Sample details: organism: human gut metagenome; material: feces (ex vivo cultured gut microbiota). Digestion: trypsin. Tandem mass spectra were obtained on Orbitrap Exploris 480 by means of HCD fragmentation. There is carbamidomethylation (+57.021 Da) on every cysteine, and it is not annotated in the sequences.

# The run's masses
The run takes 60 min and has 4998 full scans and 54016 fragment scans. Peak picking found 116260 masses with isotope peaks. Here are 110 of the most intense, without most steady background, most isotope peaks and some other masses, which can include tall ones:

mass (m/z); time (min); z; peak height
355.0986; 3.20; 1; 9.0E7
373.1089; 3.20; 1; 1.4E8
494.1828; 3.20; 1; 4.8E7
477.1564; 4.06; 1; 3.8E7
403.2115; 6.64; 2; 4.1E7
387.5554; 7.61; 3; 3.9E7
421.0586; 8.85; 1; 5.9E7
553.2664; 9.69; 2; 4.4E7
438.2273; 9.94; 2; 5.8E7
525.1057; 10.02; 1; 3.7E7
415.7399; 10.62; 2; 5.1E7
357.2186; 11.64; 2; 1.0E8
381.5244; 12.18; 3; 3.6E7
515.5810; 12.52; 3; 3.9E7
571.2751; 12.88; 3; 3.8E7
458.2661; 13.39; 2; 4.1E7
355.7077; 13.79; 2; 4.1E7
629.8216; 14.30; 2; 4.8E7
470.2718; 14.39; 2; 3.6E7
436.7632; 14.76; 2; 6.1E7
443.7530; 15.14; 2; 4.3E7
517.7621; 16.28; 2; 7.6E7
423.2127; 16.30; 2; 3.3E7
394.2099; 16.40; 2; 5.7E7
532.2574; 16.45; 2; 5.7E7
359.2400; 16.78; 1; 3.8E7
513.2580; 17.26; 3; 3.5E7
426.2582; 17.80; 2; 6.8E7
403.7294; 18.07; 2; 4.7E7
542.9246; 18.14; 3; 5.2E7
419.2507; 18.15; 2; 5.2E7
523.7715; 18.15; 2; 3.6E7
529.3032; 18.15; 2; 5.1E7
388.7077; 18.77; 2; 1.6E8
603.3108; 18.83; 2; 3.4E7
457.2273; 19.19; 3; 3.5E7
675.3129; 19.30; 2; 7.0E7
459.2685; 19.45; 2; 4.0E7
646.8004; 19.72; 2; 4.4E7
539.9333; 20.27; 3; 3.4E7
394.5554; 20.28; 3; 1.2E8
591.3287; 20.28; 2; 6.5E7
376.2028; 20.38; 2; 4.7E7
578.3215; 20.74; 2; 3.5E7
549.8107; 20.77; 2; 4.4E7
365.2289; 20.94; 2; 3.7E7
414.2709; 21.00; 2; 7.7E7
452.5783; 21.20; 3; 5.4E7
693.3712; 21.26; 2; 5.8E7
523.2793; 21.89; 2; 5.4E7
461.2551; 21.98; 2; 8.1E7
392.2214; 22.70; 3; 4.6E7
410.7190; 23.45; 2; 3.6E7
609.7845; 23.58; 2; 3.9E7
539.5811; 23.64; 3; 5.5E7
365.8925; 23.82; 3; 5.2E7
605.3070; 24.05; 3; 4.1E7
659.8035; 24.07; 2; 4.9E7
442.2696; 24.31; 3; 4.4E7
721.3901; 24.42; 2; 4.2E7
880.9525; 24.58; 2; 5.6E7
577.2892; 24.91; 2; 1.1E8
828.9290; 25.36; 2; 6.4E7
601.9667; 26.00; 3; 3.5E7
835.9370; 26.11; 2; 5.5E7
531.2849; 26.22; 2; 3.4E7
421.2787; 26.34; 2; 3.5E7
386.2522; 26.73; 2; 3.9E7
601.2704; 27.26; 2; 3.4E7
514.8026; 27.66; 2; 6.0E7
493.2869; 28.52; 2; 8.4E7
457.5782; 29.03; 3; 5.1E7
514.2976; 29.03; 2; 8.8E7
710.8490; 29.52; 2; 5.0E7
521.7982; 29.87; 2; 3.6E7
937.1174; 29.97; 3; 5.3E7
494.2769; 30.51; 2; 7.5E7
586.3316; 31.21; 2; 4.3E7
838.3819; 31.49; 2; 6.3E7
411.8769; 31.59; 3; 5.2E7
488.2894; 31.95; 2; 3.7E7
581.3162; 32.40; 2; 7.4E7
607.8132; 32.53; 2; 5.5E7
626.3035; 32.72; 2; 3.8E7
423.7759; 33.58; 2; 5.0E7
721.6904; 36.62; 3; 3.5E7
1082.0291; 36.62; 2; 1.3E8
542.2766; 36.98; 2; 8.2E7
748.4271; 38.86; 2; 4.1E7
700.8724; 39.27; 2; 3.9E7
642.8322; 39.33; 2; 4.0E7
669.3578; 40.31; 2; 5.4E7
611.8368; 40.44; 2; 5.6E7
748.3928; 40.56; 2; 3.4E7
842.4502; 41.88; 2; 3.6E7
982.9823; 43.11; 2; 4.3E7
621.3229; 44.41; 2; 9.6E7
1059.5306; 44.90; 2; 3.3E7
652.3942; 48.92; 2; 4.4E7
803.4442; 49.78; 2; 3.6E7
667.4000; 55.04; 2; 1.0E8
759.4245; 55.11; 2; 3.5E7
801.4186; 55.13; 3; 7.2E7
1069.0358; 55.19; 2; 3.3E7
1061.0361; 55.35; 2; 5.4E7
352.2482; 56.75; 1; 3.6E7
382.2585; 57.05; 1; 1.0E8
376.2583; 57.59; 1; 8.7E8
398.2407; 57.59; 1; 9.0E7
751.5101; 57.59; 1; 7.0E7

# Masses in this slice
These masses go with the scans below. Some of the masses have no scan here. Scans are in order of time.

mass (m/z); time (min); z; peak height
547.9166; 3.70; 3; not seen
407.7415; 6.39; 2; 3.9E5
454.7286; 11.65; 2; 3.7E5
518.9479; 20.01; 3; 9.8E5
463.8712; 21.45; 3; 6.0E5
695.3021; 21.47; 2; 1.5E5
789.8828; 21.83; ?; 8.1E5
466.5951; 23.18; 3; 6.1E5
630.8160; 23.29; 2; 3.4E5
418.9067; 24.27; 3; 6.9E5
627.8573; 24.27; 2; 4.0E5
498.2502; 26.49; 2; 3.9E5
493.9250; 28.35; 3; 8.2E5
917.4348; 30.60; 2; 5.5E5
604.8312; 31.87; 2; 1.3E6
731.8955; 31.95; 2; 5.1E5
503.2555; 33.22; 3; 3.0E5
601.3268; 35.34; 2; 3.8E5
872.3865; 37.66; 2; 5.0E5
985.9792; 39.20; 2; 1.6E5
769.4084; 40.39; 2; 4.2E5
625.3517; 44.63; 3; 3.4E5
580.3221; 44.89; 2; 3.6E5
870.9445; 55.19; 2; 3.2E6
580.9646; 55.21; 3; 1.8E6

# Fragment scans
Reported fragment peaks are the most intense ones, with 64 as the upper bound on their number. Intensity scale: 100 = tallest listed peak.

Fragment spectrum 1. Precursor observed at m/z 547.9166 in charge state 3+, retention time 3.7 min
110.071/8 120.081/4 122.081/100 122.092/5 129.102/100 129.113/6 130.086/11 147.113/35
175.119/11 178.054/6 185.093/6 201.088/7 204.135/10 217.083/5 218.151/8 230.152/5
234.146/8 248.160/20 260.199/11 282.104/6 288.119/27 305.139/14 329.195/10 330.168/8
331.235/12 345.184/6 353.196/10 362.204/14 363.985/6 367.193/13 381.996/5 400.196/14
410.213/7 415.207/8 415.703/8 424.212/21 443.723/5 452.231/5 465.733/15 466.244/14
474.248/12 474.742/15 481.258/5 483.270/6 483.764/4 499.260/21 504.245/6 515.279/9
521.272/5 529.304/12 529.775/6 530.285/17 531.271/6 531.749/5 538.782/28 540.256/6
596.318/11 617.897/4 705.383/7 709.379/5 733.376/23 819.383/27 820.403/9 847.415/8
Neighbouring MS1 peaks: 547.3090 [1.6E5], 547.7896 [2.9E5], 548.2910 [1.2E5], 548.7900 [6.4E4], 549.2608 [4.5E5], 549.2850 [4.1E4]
Fragment matches: no assignments
Putative peptide: unknown

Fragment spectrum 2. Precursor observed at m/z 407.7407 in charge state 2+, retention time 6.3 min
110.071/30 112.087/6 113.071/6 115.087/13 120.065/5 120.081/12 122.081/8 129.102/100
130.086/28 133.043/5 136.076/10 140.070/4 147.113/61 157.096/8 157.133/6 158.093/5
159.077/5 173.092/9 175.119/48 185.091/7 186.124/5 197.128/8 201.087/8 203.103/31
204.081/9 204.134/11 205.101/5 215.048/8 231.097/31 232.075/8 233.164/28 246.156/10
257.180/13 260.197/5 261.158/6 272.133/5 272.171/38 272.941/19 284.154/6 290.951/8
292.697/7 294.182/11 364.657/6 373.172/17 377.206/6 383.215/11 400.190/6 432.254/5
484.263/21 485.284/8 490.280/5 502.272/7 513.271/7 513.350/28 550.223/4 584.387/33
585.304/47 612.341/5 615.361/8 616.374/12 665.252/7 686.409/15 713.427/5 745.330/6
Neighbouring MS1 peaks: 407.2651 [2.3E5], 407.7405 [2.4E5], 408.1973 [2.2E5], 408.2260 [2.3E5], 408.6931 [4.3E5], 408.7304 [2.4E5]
Fragment matches: 175.119 is y1, 513.350 is y4, 257.180 is y4(2+), 584.387 is y5, 292.697 is y5(2+), 713.427 is y6, 231.097 is b2, 158.093 is y1-NH3, 203.103 is a2, 112.087 is immonium R-NH3
Putative peptide: TEAPLKR
Estimated confidence: good, 95%

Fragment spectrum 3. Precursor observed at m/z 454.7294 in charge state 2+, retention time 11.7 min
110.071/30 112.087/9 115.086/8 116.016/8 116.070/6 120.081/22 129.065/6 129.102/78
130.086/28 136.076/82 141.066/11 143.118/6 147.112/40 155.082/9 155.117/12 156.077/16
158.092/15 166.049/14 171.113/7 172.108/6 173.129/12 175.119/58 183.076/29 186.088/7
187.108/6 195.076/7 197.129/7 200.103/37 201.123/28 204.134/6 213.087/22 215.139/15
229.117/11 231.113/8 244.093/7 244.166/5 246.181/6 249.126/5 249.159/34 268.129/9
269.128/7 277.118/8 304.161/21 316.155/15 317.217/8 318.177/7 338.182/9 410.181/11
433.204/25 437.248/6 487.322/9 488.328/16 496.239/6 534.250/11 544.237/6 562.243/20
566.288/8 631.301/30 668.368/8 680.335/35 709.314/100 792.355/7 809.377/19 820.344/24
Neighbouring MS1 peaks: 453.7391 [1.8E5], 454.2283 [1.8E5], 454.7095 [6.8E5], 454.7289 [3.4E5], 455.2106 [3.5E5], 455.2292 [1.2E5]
Fragment matches: 175.119 is y1, 338.182 is y2, 437.248 is y3, 566.288 is y4, 680.335 is y5, 809.377 is y6, 229.117 is b2, 158.092 is y1-NH3, 792.355 is y6-NH3, 201.123 is a2, 112.087 is immonium R-NH3, 136.076 is immonium Y
Putative peptide: VENEVYR
Estimated confidence: firm, 98%

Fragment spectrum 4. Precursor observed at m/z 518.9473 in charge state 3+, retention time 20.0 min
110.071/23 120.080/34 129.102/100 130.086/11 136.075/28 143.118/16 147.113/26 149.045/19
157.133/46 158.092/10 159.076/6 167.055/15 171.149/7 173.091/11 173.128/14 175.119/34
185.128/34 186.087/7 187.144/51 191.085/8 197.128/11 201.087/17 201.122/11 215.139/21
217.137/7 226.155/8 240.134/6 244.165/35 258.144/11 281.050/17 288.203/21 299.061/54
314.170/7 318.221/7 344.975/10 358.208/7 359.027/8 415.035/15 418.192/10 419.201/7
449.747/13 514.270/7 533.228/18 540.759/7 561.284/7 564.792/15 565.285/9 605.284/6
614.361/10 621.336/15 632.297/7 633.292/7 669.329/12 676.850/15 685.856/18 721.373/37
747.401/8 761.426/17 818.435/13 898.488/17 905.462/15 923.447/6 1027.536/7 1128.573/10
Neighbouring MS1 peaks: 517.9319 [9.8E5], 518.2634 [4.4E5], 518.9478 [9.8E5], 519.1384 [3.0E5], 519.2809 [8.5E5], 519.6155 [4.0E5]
Fragment matches: 147.113 is y1, 244.165 is y2, 358.208 is y3, 614.361 is y5, 761.426 is y6, 898.488 is y7, 449.747 is y7(2+), 1027.536 is y8, 514.270 is y8(2+), 1128.573 is y9, 564.792 is y9(2+), 621.336 is y10(2+), 685.856 is y11(2+), 721.373 is y12(2+), 185.128 is b2, 314.170 is b3, 129.102 is y1-H2O, 130.086 is y1-NH3, 226.155 is y2-H2O, 676.850 is y11-H2O(2+), 157.133 is a2, 110.071 is immonium H, 120.080 is immonium F
Putative peptide: IAELTEHFKQNPK
Estimated confidence: firm, 99%

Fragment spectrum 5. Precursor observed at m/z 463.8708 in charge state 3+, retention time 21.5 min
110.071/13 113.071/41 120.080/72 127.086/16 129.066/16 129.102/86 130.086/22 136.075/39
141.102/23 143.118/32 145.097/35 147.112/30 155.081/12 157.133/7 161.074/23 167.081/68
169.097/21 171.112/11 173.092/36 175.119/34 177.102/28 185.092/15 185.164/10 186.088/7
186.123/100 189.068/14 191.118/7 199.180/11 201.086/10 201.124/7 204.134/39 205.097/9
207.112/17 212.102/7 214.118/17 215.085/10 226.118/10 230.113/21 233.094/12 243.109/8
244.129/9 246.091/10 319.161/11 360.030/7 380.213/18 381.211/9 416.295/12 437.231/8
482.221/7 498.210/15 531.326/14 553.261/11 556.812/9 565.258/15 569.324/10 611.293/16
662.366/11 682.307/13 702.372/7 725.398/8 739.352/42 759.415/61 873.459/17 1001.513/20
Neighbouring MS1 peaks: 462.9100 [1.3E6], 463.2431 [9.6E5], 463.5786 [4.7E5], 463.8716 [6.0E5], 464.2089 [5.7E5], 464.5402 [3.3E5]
Fragment matches: 147.112 is y1, 204.134 is y2, 319.161 is y3, 482.221 is y4, 553.261 is y5, 682.307 is y6, 565.258 is y10(2+), 129.102 is y1-H2O, 130.086 is y1-NH3, 186.123 is y2-H2O, 233.094 is a2, 120.080 is immonium F, 136.075 is immonium Y
Putative peptide: EMGFDKEAYDGK
Estimated confidence: firm, 99%
Looks chimeric with: NVTAGANPMDLKR/3 at m/z 462.91, with 175.119 is y1, 214.118 is b2, 416.295 is y3, 531.326 is y4, 662.366 is y5, 759.415 is y6, 873.459 is y7, 1001.513 is y9

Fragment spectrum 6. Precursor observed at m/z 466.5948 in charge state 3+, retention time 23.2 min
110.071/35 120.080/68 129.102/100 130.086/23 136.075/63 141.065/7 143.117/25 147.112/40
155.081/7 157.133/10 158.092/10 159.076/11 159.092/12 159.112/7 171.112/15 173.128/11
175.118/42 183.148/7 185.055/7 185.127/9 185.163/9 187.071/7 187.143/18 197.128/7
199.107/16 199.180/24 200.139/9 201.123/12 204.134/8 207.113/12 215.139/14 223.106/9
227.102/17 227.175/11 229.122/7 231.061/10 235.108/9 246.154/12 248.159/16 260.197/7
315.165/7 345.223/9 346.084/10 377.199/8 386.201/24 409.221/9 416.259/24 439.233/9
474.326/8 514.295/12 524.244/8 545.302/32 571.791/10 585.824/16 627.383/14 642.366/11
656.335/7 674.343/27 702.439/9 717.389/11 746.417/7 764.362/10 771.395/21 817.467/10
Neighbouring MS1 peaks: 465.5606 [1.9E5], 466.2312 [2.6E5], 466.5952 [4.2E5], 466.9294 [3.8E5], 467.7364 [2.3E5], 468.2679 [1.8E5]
Fragment matches: 175.118 is y1, 246.154 is y2, 345.223 is y3, 416.259 is y4, 545.302 is y5, 674.343 is y6, 771.395 is y7, 386.201 is y7(2+), 200.139 is b2, 514.295 is b6, 627.383 is b7, 158.092 is y1-NH3, 656.335 is y6-H2O, 377.199 is y7-H2O(2+), 315.165 is int LGGS
Putative peptide: AKLGGSLPEEAVAR
Estimated confidence: firm, 99%

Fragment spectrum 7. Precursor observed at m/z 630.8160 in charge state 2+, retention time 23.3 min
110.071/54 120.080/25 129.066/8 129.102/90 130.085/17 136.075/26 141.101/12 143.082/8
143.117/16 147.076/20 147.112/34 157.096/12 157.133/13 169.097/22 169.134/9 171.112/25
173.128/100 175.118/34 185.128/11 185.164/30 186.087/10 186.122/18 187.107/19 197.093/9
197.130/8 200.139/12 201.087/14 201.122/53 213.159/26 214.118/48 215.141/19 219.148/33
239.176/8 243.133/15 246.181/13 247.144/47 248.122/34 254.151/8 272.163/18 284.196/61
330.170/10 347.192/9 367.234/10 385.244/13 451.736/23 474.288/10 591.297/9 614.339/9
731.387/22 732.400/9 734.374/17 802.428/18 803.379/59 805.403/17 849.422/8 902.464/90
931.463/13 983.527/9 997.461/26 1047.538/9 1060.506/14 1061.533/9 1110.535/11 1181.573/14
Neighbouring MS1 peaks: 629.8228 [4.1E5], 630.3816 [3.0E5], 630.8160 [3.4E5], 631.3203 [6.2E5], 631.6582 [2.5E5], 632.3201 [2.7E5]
Fragment matches: 147.112 is y1, 246.181 is y2, 474.288 is y4, 731.387 is y7, 802.428 is y8, 931.463 is y9, 1060.506 is y10, 201.122 is b2, 330.170 is b3, 129.102 is y1-H2O, 130.085 is y1-NH3, 997.461 is b10-H2O, 173.128 is a2
Putative peptide: SLEEAGAEVEVK
Estimated confidence: firm, 99%

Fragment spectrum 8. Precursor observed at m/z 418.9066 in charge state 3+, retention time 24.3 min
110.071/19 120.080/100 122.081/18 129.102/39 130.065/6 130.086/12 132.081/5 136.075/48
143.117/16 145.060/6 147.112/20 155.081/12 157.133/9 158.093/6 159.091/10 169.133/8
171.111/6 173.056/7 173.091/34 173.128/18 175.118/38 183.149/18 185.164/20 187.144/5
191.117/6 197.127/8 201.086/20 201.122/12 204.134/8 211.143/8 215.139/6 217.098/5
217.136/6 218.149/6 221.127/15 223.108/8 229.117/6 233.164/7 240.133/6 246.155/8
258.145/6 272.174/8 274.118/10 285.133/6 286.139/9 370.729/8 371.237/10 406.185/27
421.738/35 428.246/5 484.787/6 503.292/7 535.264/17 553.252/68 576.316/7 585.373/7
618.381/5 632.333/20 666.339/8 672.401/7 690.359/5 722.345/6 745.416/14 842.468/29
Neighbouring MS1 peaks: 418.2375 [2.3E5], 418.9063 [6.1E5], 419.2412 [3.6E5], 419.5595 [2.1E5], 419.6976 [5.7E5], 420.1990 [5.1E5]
Fragment matches: 147.112 is y1, 503.292 is y4, 632.333 is y5, 745.416 is y6, 842.468 is y7, 421.738 is y7(2+), 201.086 is b2, 129.102 is y1-H2O, 130.086 is y1-NH3, 173.091 is a2
Putative peptide: AEVLPLEEARK
Estimated confidence: firm, 98%
Looks chimeric with: DGLFCAR/2 at m/z 419.70, with 173.056 is b2, 175.118 is y1, 246.155 is y2, 286.139 is b3, 406.185 is y3, 553.252 is y4, 666.339 is y5

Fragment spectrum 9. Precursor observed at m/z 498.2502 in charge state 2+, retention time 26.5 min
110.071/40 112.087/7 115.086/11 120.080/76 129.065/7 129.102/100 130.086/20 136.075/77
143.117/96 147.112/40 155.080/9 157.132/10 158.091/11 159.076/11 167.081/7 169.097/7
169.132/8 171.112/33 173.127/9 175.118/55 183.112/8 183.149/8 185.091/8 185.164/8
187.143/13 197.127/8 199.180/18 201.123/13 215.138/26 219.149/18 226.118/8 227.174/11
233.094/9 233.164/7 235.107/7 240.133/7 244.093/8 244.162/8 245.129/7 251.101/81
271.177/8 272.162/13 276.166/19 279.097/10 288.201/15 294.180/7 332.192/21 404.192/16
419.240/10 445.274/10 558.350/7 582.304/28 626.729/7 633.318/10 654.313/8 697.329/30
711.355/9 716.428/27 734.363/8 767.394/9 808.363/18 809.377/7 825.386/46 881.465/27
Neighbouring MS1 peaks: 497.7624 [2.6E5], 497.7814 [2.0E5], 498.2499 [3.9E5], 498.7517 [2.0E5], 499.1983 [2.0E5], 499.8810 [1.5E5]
Fragment matches: 175.118 is y1, 288.201 is y2, 419.240 is y3, 582.304 is y4, 697.329 is y5, 825.386 is y6, 171.112 is b2, 158.091 is y1-NH3, 808.363 is y6-NH3, 404.192 is y6-H2O(2+), 143.117 is a2, 271.177 is a3, 112.087 is immonium R-NH3, 136.075 is immonium Y
Putative peptide: AVQDYMLR
Estimated confidence: tentative, 50%
Runners-up: AVQDYMIR, tentative, 50%
I/L variants: identical fragment masses.

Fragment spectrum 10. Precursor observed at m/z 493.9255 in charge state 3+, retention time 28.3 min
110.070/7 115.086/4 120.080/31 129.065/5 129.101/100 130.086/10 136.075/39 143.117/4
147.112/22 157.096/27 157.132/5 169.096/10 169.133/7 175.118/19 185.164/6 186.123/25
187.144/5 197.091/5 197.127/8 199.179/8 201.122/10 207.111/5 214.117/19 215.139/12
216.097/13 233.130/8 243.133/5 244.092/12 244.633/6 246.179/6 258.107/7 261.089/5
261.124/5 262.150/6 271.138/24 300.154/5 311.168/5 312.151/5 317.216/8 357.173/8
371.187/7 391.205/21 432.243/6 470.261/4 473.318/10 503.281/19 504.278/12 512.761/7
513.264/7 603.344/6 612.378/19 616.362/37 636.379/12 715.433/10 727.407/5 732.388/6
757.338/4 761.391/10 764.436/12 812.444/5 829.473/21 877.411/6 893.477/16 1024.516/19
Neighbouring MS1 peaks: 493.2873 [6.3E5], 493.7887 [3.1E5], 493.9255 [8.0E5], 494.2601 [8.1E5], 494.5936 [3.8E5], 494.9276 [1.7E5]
Fragment matches: 175.118 is y1, 473.318 is y4, 636.379 is y5, 764.436 is y6, 893.477 is y7, 1024.516 is y8, 512.761 is y8(2+), 214.117 is b2, 197.091 is b2-NH3, 186.123 is a2, 357.173 is int NEI, 136.075 is immonium Y, 513.264 is y8(2+)+i
Putative peptide: VNEIMEQYGLKR
Estimated confidence: firm, 99%
Looks chimeric with: GVNVLADAVK/2 at m/z 493.29, with 147.112 is y1, 157.096 is b2, 246.179 is y2, 271.138 is b3, 317.216 is y3, 432.243 is y4, 503.281 is y5, 616.362 is y6, 715.433 is y7, 829.473 is y8

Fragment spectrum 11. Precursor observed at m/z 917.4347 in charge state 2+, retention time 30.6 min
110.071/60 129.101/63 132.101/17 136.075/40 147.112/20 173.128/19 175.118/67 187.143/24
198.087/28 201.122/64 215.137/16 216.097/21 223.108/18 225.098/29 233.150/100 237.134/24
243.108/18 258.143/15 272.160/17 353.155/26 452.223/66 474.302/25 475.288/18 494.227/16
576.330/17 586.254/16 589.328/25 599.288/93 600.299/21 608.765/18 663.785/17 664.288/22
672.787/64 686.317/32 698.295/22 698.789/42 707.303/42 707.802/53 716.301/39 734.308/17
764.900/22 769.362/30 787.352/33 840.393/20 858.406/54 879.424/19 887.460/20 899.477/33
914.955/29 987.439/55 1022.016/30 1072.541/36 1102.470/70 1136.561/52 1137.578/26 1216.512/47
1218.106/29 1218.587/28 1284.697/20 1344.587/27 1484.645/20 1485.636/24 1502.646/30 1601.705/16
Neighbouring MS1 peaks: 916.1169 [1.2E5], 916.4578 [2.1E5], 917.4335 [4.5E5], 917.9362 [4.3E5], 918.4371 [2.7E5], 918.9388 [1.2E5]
Fragment matches: 132.101 is y1, 233.150 is y2, 225.098 is b2, 353.155 is b3, 452.223 is b4, 599.288 is b5, 686.317 is b6, 787.352 is b7, 858.406 is b8, 987.439 is b9, 494.227 is b9(2+), 1102.470 is b10, 1216.512 is b11, 608.765 is b11(2+), 1344.587 is b12, 672.787 is b12(2+), 716.301 is b13(2+), 1502.646 is b14, 1601.705 is b15, 215.137 is y2-H2O, 769.362 is b7-H2O, 840.393 is b8-H2O, 663.785 is b12-H2O(2+), 664.288 is b12-NH3(2+), 707.303 is b13-H2O(2+), 707.802 is b13-NH3(2+), 1484.645 is b14-H2O, 1485.636 is b14-NH3, 173.128 is int VT-CO, 198.087 is int SQ-H2O, 201.122 is int VT, 216.097 is int SQ, 243.108 is int NQ, 258.143 is int SAV, 272.160 is int AVT, 110.071 is immonium H
Putative peptide: HSQVFSTAEDNQSAVTI
Estimated confidence: firm, 99%

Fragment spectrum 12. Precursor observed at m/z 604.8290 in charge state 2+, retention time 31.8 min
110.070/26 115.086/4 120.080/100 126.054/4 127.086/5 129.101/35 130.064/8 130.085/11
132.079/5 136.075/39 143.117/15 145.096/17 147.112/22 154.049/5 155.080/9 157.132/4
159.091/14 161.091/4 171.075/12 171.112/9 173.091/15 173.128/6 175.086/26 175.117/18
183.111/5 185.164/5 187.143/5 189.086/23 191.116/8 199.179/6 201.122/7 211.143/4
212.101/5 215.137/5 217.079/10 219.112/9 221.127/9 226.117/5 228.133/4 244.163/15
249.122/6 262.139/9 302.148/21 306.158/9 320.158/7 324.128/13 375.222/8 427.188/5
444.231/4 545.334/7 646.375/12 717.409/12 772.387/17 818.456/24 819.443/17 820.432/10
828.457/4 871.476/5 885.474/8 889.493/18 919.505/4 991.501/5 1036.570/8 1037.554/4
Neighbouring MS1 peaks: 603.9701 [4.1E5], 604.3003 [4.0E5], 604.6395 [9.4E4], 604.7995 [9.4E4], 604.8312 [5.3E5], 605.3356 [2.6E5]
Fragment matches: 147.112 is y1, 262.139 is y2, 375.222 is y3, 646.375 is y6, 717.409 is y7, 818.456 is y8, 889.493 is y9, 1036.570 is y10, 173.091 is b2, 320.158 is b3, 129.101 is y1-H2O, 130.085 is y1-NH3, 871.476 is y9-H2O, 155.080 is b2-H2O, 302.148 is b3-H2O, 145.096 is a2, 120.080 is immonium F
Putative peptide: ATFATATGLIDK
Estimated confidence: firm, 99%

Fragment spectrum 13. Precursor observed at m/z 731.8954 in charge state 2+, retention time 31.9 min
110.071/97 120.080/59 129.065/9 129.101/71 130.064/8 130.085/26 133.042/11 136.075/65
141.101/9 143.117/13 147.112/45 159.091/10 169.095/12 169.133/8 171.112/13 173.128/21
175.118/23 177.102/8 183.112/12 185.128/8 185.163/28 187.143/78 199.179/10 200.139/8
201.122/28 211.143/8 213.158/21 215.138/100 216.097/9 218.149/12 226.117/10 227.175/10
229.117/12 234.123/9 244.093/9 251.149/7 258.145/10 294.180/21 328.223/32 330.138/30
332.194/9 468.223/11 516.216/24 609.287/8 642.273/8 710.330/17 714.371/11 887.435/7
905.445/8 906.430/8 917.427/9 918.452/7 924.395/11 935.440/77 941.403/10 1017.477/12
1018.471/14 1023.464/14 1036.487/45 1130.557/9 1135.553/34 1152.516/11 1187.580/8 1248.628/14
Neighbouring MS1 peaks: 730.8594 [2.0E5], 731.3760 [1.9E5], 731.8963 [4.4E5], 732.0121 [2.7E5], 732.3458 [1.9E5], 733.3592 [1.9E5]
Fragment matches: 147.112 is y1, 294.180 is y2, 609.287 is y5, 710.330 is y6, 935.440 is y8, 468.223 is y8(2+), 1036.487 is y9, 1135.553 is y10, 1248.628 is y11, 215.138 is b2, 328.223 is b3, 129.101 is y1-H2O, 130.085 is y1-NH3, 917.427 is y8-H2O, 1018.471 is y9-H2O, 187.143 is a2, 173.128 is int VT-CO, 183.112 is int VT-H2O, 185.163 is int IV-CO, 199.179 is int LI-CO, 201.122 is int VT, 213.158 is int IV, 226.117 is int PQ, 227.175 is int LI, 642.273 is int PQTGEE, 120.080 is immonium F
Putative peptide: TLIVTPQTGEEFK
Estimated confidence: firm, 99%

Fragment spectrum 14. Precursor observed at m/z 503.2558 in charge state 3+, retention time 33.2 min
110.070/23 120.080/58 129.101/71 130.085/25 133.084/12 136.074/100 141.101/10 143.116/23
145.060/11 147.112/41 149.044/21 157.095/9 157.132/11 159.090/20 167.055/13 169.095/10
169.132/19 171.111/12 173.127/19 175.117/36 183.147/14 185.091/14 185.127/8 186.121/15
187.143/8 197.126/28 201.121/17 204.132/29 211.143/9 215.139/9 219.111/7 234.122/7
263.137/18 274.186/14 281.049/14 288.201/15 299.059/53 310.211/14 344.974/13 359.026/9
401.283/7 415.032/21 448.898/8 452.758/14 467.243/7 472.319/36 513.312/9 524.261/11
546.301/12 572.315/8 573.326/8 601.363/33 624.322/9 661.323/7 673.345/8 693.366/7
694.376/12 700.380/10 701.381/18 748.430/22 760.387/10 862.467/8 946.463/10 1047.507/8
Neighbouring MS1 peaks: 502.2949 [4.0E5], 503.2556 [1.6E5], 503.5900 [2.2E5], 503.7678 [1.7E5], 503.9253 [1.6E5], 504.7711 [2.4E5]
Fragment matches: 147.112 is y1, 546.301 is y5, 661.323 is y6, 760.387 is y7, 946.463 is y8, 1047.507 is y9, 524.261 is y9(2+), 624.322 is y11(2+), 448.898 is y12(3+), 129.101 is y1-H2O, 130.085 is y1-NH3, 201.121 is y2-NH3, 136.074 is immonium Y, 159.090 is immonium W
Putative peptide: YPSLTWVDRN[Deamidated]GAK
Estimated confidence: good, 95%

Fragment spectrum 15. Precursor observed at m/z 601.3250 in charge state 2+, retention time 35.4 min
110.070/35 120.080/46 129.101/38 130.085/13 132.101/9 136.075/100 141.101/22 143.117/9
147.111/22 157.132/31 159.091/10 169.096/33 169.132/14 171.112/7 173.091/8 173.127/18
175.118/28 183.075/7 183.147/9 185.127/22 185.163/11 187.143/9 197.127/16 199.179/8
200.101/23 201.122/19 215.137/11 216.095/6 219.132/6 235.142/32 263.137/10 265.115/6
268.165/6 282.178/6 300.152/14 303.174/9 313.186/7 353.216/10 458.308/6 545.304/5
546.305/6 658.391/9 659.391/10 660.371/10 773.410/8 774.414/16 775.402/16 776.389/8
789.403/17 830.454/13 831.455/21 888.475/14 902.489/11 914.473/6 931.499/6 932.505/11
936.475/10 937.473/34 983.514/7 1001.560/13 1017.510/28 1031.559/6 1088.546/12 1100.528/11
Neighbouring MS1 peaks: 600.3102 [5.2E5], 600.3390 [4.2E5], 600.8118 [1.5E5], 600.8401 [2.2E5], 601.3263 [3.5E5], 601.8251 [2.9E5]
Fragment matches: 132.101 is y1, 219.132 is y2, 789.403 is y7, 902.489 is y8, 1017.510 is y9, 1088.546 is y10, 185.127 is b2, 300.152 is b3, 983.514 is b9, 201.122 is y2-H2O, 157.132 is a2
Putative peptide: LADIGRVEESL
Estimated confidence: firm, 99%

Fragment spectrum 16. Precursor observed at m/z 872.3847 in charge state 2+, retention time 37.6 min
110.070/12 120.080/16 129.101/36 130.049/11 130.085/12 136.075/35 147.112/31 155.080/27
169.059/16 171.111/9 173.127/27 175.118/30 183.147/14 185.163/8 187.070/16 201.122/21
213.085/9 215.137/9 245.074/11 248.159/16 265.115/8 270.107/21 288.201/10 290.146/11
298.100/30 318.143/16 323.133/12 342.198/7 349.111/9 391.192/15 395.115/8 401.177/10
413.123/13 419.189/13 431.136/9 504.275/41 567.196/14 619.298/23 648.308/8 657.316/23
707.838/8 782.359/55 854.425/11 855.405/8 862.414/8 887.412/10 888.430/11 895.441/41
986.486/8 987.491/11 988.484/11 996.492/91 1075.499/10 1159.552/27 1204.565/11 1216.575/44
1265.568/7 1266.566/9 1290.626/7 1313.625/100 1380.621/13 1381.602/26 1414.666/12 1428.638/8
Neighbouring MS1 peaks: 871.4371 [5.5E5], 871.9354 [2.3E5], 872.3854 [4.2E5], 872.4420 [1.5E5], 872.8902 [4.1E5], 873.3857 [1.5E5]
Fragment matches: 175.118 is y1, 391.192 is y3, 504.275 is y4, 619.298 is y5, 782.359 is y6, 895.441 is y7, 996.492 is y8, 1159.552 is y9, 1216.575 is y10, 1313.625 is y11, 657.316 is y11(2+), 1428.638 is y12, 187.070 is b2, 431.136 is b4, 648.308 is y11-H2O(2+), 169.059 is b2-H2O, 298.100 is b3-H2O, 413.123 is b4-H2O, 567.196 is b6-H2O, 155.080 is int PG, 173.127 is int LS-CO, 201.122 is int LS, 213.085 is int DP, 215.137 is int TL, 245.074 is int ED, 265.115 is int YT, 270.107 is int DPG, 318.143 is int PGY, 419.189 is int PGYT, 136.075 is immonium Y
Putative peptide: EGEDPGYTLYDLSER
Estimated confidence: firm, 99%

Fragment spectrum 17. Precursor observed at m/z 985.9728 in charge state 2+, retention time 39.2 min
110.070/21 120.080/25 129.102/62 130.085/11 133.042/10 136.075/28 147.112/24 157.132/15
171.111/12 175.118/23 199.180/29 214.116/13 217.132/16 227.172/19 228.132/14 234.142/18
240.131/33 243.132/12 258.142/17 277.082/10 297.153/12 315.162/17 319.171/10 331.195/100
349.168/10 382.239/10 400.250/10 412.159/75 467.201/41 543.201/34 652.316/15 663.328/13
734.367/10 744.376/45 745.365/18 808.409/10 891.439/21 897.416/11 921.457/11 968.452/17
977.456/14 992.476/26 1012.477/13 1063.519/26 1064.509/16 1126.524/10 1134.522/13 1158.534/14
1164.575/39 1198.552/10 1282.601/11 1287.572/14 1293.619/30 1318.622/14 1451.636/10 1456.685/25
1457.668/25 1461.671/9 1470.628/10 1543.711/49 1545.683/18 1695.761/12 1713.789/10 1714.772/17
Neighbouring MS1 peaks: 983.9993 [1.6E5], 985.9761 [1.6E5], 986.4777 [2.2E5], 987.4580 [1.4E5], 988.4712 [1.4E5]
Fragment matches: 175.118 is y1, 319.171 is y3, 744.376 is y7, 891.439 is y8, 992.476 is y9, 1063.519 is y10, 1164.575 is y11, 1293.619 is y12, 1456.685 is y13, 1543.711 is y14, 921.457 is y17(2+), 258.142 is b2, 315.162 is b3, 240.131 is b2-H2O, 297.153 is b3-H2O, 977.456 is precursor-NH3(2+), 120.080 is immonium F, 136.075 is immonium Y
Putative peptide: EKGISYETATFPWAASGR
Estimated confidence: good, 90%

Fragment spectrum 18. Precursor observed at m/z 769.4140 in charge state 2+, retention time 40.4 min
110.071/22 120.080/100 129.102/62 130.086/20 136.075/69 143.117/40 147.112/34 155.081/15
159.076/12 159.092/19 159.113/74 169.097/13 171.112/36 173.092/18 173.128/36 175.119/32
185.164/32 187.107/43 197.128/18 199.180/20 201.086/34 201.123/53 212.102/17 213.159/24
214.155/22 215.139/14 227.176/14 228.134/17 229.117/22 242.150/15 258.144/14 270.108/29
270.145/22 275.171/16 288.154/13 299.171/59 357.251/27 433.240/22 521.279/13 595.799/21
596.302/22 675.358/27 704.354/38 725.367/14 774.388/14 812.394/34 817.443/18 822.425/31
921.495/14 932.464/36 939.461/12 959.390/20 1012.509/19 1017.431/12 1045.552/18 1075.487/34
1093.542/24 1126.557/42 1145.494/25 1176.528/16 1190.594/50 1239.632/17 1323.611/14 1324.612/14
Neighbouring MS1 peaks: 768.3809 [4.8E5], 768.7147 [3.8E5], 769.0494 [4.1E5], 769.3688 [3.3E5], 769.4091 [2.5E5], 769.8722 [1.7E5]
Fragment matches: 147.112 is y1, 521.279 is y4, 725.367 is y6, 812.394 is y7, 1012.509 is y9, 1126.557 is y10, 1239.632 is y11, 171.112 is b2, 299.171 is b3, 129.102 is y1-H2O, 130.086 is y1-NH3, 596.302 is b6-NH3, 143.117 is a2, 258.144 is int LSG, 270.145 is int SLS-H2O, 288.154 is int SLS, 120.080 is immonium F
Putative peptide: AVQLNSLSGFCLTK
Estimated confidence: tentative, 45%
Runners-up: AVQINSLSGFCLTK, tentative, 45%
I/L variants: identical fragment masses.
Looks chimeric with: EAFPGDVFYLHSR/2 at m/z 769.38, with 175.119 is y1, 201.086 is b2, 675.358 is y5, 822.425 is y6, 921.495 is y7, 1093.542 is y9, 1190.594 is y10

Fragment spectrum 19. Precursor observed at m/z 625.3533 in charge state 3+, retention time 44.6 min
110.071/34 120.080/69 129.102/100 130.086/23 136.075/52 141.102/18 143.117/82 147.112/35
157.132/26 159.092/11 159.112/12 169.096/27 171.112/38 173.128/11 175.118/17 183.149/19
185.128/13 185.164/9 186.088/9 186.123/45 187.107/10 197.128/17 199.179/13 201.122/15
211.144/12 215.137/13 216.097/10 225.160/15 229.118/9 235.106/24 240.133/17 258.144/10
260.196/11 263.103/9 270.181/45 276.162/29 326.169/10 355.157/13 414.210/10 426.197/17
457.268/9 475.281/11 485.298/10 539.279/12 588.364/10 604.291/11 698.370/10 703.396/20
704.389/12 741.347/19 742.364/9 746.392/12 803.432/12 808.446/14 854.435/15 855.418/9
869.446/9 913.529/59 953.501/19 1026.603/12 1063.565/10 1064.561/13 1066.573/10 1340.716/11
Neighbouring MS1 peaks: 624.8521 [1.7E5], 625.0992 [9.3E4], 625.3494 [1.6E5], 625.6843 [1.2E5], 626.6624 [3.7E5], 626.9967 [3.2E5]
Fragment matches: 147.112 is y1, 604.291 is y6, 741.347 is y7, 854.435 is y8, 953.501 is y9, 1066.573 is y10, 746.392 is y15(2+), 171.112 is b2, 270.181 is b3, 808.446 is b9, 129.102 is y1-H2O, 130.086 is y1-NH3, 258.144 is y2-H2O, 143.117 is a2, 240.133 is int PAA, 355.157 is int PAAD, 426.197 is int PAADA, 539.279 is int PAADAI, 110.071 is immonium H
Putative peptide: IGVLPAADAIVIHAAADEK
Estimated confidence: firm, 99%
Looks chimeric with: GIIYHVDATQSVGKLPIDLSQLK/4 at m/z 624.60, with 260.196 is y2, 588.364 is y5, 703.396 is y6, 869.446 is b8, 913.529 is y8

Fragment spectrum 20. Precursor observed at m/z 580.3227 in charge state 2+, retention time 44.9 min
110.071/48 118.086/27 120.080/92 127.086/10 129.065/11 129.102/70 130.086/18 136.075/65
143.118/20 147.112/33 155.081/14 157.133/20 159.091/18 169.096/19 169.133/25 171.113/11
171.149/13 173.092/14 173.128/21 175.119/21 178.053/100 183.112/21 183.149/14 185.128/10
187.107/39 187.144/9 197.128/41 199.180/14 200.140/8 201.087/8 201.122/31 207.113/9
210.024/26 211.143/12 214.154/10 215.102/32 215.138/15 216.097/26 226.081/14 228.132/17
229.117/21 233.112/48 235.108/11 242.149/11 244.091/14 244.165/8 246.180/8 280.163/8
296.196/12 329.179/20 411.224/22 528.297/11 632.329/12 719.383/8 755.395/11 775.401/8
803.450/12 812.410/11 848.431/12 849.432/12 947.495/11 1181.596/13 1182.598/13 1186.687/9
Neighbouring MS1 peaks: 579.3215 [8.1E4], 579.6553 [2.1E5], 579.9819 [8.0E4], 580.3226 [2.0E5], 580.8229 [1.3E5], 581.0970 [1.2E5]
Fragment matches: 118.086 is y1, 233.112 is y2, 528.297 is y5, 129.065 is b2, 228.132 is b3, 632.329 is b7, 215.102 is y2-H2O, 200.140 is a3, 136.075 is immonium Y
Putative peptide: AGVLAGYPVVDV
Estimated confidence: fair, 70%

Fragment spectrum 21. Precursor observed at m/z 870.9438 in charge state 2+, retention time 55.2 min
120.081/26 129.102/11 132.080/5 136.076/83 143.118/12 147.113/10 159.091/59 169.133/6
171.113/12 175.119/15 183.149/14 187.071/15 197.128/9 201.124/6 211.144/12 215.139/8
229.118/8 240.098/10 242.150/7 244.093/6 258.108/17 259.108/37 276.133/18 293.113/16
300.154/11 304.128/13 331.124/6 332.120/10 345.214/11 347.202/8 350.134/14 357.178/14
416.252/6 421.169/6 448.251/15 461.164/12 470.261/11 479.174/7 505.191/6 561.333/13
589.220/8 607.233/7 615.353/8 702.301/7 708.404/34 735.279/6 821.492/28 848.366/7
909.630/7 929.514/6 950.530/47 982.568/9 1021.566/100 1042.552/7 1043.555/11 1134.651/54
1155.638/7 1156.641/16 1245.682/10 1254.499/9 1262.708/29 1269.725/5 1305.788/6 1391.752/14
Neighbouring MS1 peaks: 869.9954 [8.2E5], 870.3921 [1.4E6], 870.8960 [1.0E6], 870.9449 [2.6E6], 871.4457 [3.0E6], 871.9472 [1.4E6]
Fragment matches: 175.119 is y1, 347.202 is y3, 448.251 is y4, 561.333 is y5, 708.404 is y6, 821.492 is y7, 950.530 is y8, 1021.566 is y9, 1134.651 is y10, 1262.708 is y11, 1391.752 is y12, 187.071 is b2, 350.134 is b3, 479.174 is b4, 607.233 is b5, 1245.682 is y11-NH3, 332.120 is b3-H2O, 461.164 is b4-H2O, 589.220 is b5-H2O, 197.128 is int LT-H2O, 215.139 is int LT, 240.098 is int EQ-H2O, 242.150 is int QL, 258.108 is int EQ, 293.113 is int YE, 421.169 is int YEQ, 120.081 is immonium F, 136.076 is immonium Y
Putative peptide: EGYEQLAEIFLTTAR
Estimated confidence: firm, 99%

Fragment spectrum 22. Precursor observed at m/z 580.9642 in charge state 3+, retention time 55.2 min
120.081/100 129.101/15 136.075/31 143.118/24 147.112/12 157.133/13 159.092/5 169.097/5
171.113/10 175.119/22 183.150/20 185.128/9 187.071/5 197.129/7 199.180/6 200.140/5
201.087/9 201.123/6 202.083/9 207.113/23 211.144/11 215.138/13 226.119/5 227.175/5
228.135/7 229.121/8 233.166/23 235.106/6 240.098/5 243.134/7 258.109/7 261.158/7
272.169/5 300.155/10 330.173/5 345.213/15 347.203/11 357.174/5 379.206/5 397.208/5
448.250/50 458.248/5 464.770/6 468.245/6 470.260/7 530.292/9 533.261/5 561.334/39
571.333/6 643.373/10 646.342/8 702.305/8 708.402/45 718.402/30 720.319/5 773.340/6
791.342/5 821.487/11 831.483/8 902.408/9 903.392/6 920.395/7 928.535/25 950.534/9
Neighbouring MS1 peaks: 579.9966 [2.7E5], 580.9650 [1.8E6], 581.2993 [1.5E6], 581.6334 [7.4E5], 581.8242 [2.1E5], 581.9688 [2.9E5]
Same neutral mass as scan 21, in a different charge state and at about the same time. Recurring here: that scan's b2, y1, y3, y4, y5, y6, y7 and y8.
Fragment matches: 175.119 is y1, 347.203 is y3, 448.250 is y4, 561.334 is y5, 708.402 is y6, 821.487 is y7, 950.534 is y8, 187.071 is b2, 720.319 is b6, 920.395 is b8, 330.173 is y3-NH3, 272.169 is y5-H2O(2+), 702.305 is b6-H2O, 773.340 is b7-H2O, 157.133 is int LA-CO, 185.128 is int LA, 197.129 is int LT-H2O, 201.087 is int AE, 215.138 is int LT, 233.166 is int IF-CO, 240.098 is int EQ-H2O, 243.134 is int EI, 258.109 is int EQ, 261.158 is int IF, 120.081 is immonium F, 136.075 is immonium Y
Putative peptide: EGYEQLAEIFLTTAR
Estimated confidence: firm, 99%

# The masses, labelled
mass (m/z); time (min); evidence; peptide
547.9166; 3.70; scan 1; not assigned
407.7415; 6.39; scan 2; TEAPLKR
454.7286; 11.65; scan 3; VENEVYR
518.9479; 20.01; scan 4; IAELTEHFKQNPK
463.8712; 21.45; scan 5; EMGFDKEAYDGK
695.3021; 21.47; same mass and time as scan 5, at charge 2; EMGFDKEAYDGK
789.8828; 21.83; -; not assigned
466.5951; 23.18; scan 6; AKLGGSLPEEAVAR
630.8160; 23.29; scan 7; SLEEAGAEVEVK
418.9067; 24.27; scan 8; AEVLPLEEARK
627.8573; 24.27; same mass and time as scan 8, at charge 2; AEVLPLEEARK
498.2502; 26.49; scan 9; AVQDYMLR (I or L uncertain)
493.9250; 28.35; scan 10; VNEIMEQYGLKR
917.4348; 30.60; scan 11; HSQVFSTAEDNQSAVTI
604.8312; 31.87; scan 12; ATFATATGLIDK
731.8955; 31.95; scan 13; TLIVTPQTGEEFK
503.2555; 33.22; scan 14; YPSLTWVDRN[Deamidated]GAK
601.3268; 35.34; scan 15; LADIGRVEESL
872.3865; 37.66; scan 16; EGEDPGYTLYDLSER
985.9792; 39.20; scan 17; EKGISYETATFPWAASGR
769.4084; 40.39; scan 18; AVQLNSLSGFCLTK (I or L uncertain)
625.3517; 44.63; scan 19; IGVLPAADAIVIHAAADEK
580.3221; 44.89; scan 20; AGVLAGYPVVDV (uncertain)
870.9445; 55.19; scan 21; EGYEQLAEIFLTTAR
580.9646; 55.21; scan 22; EGYEQLAEIFLTTAR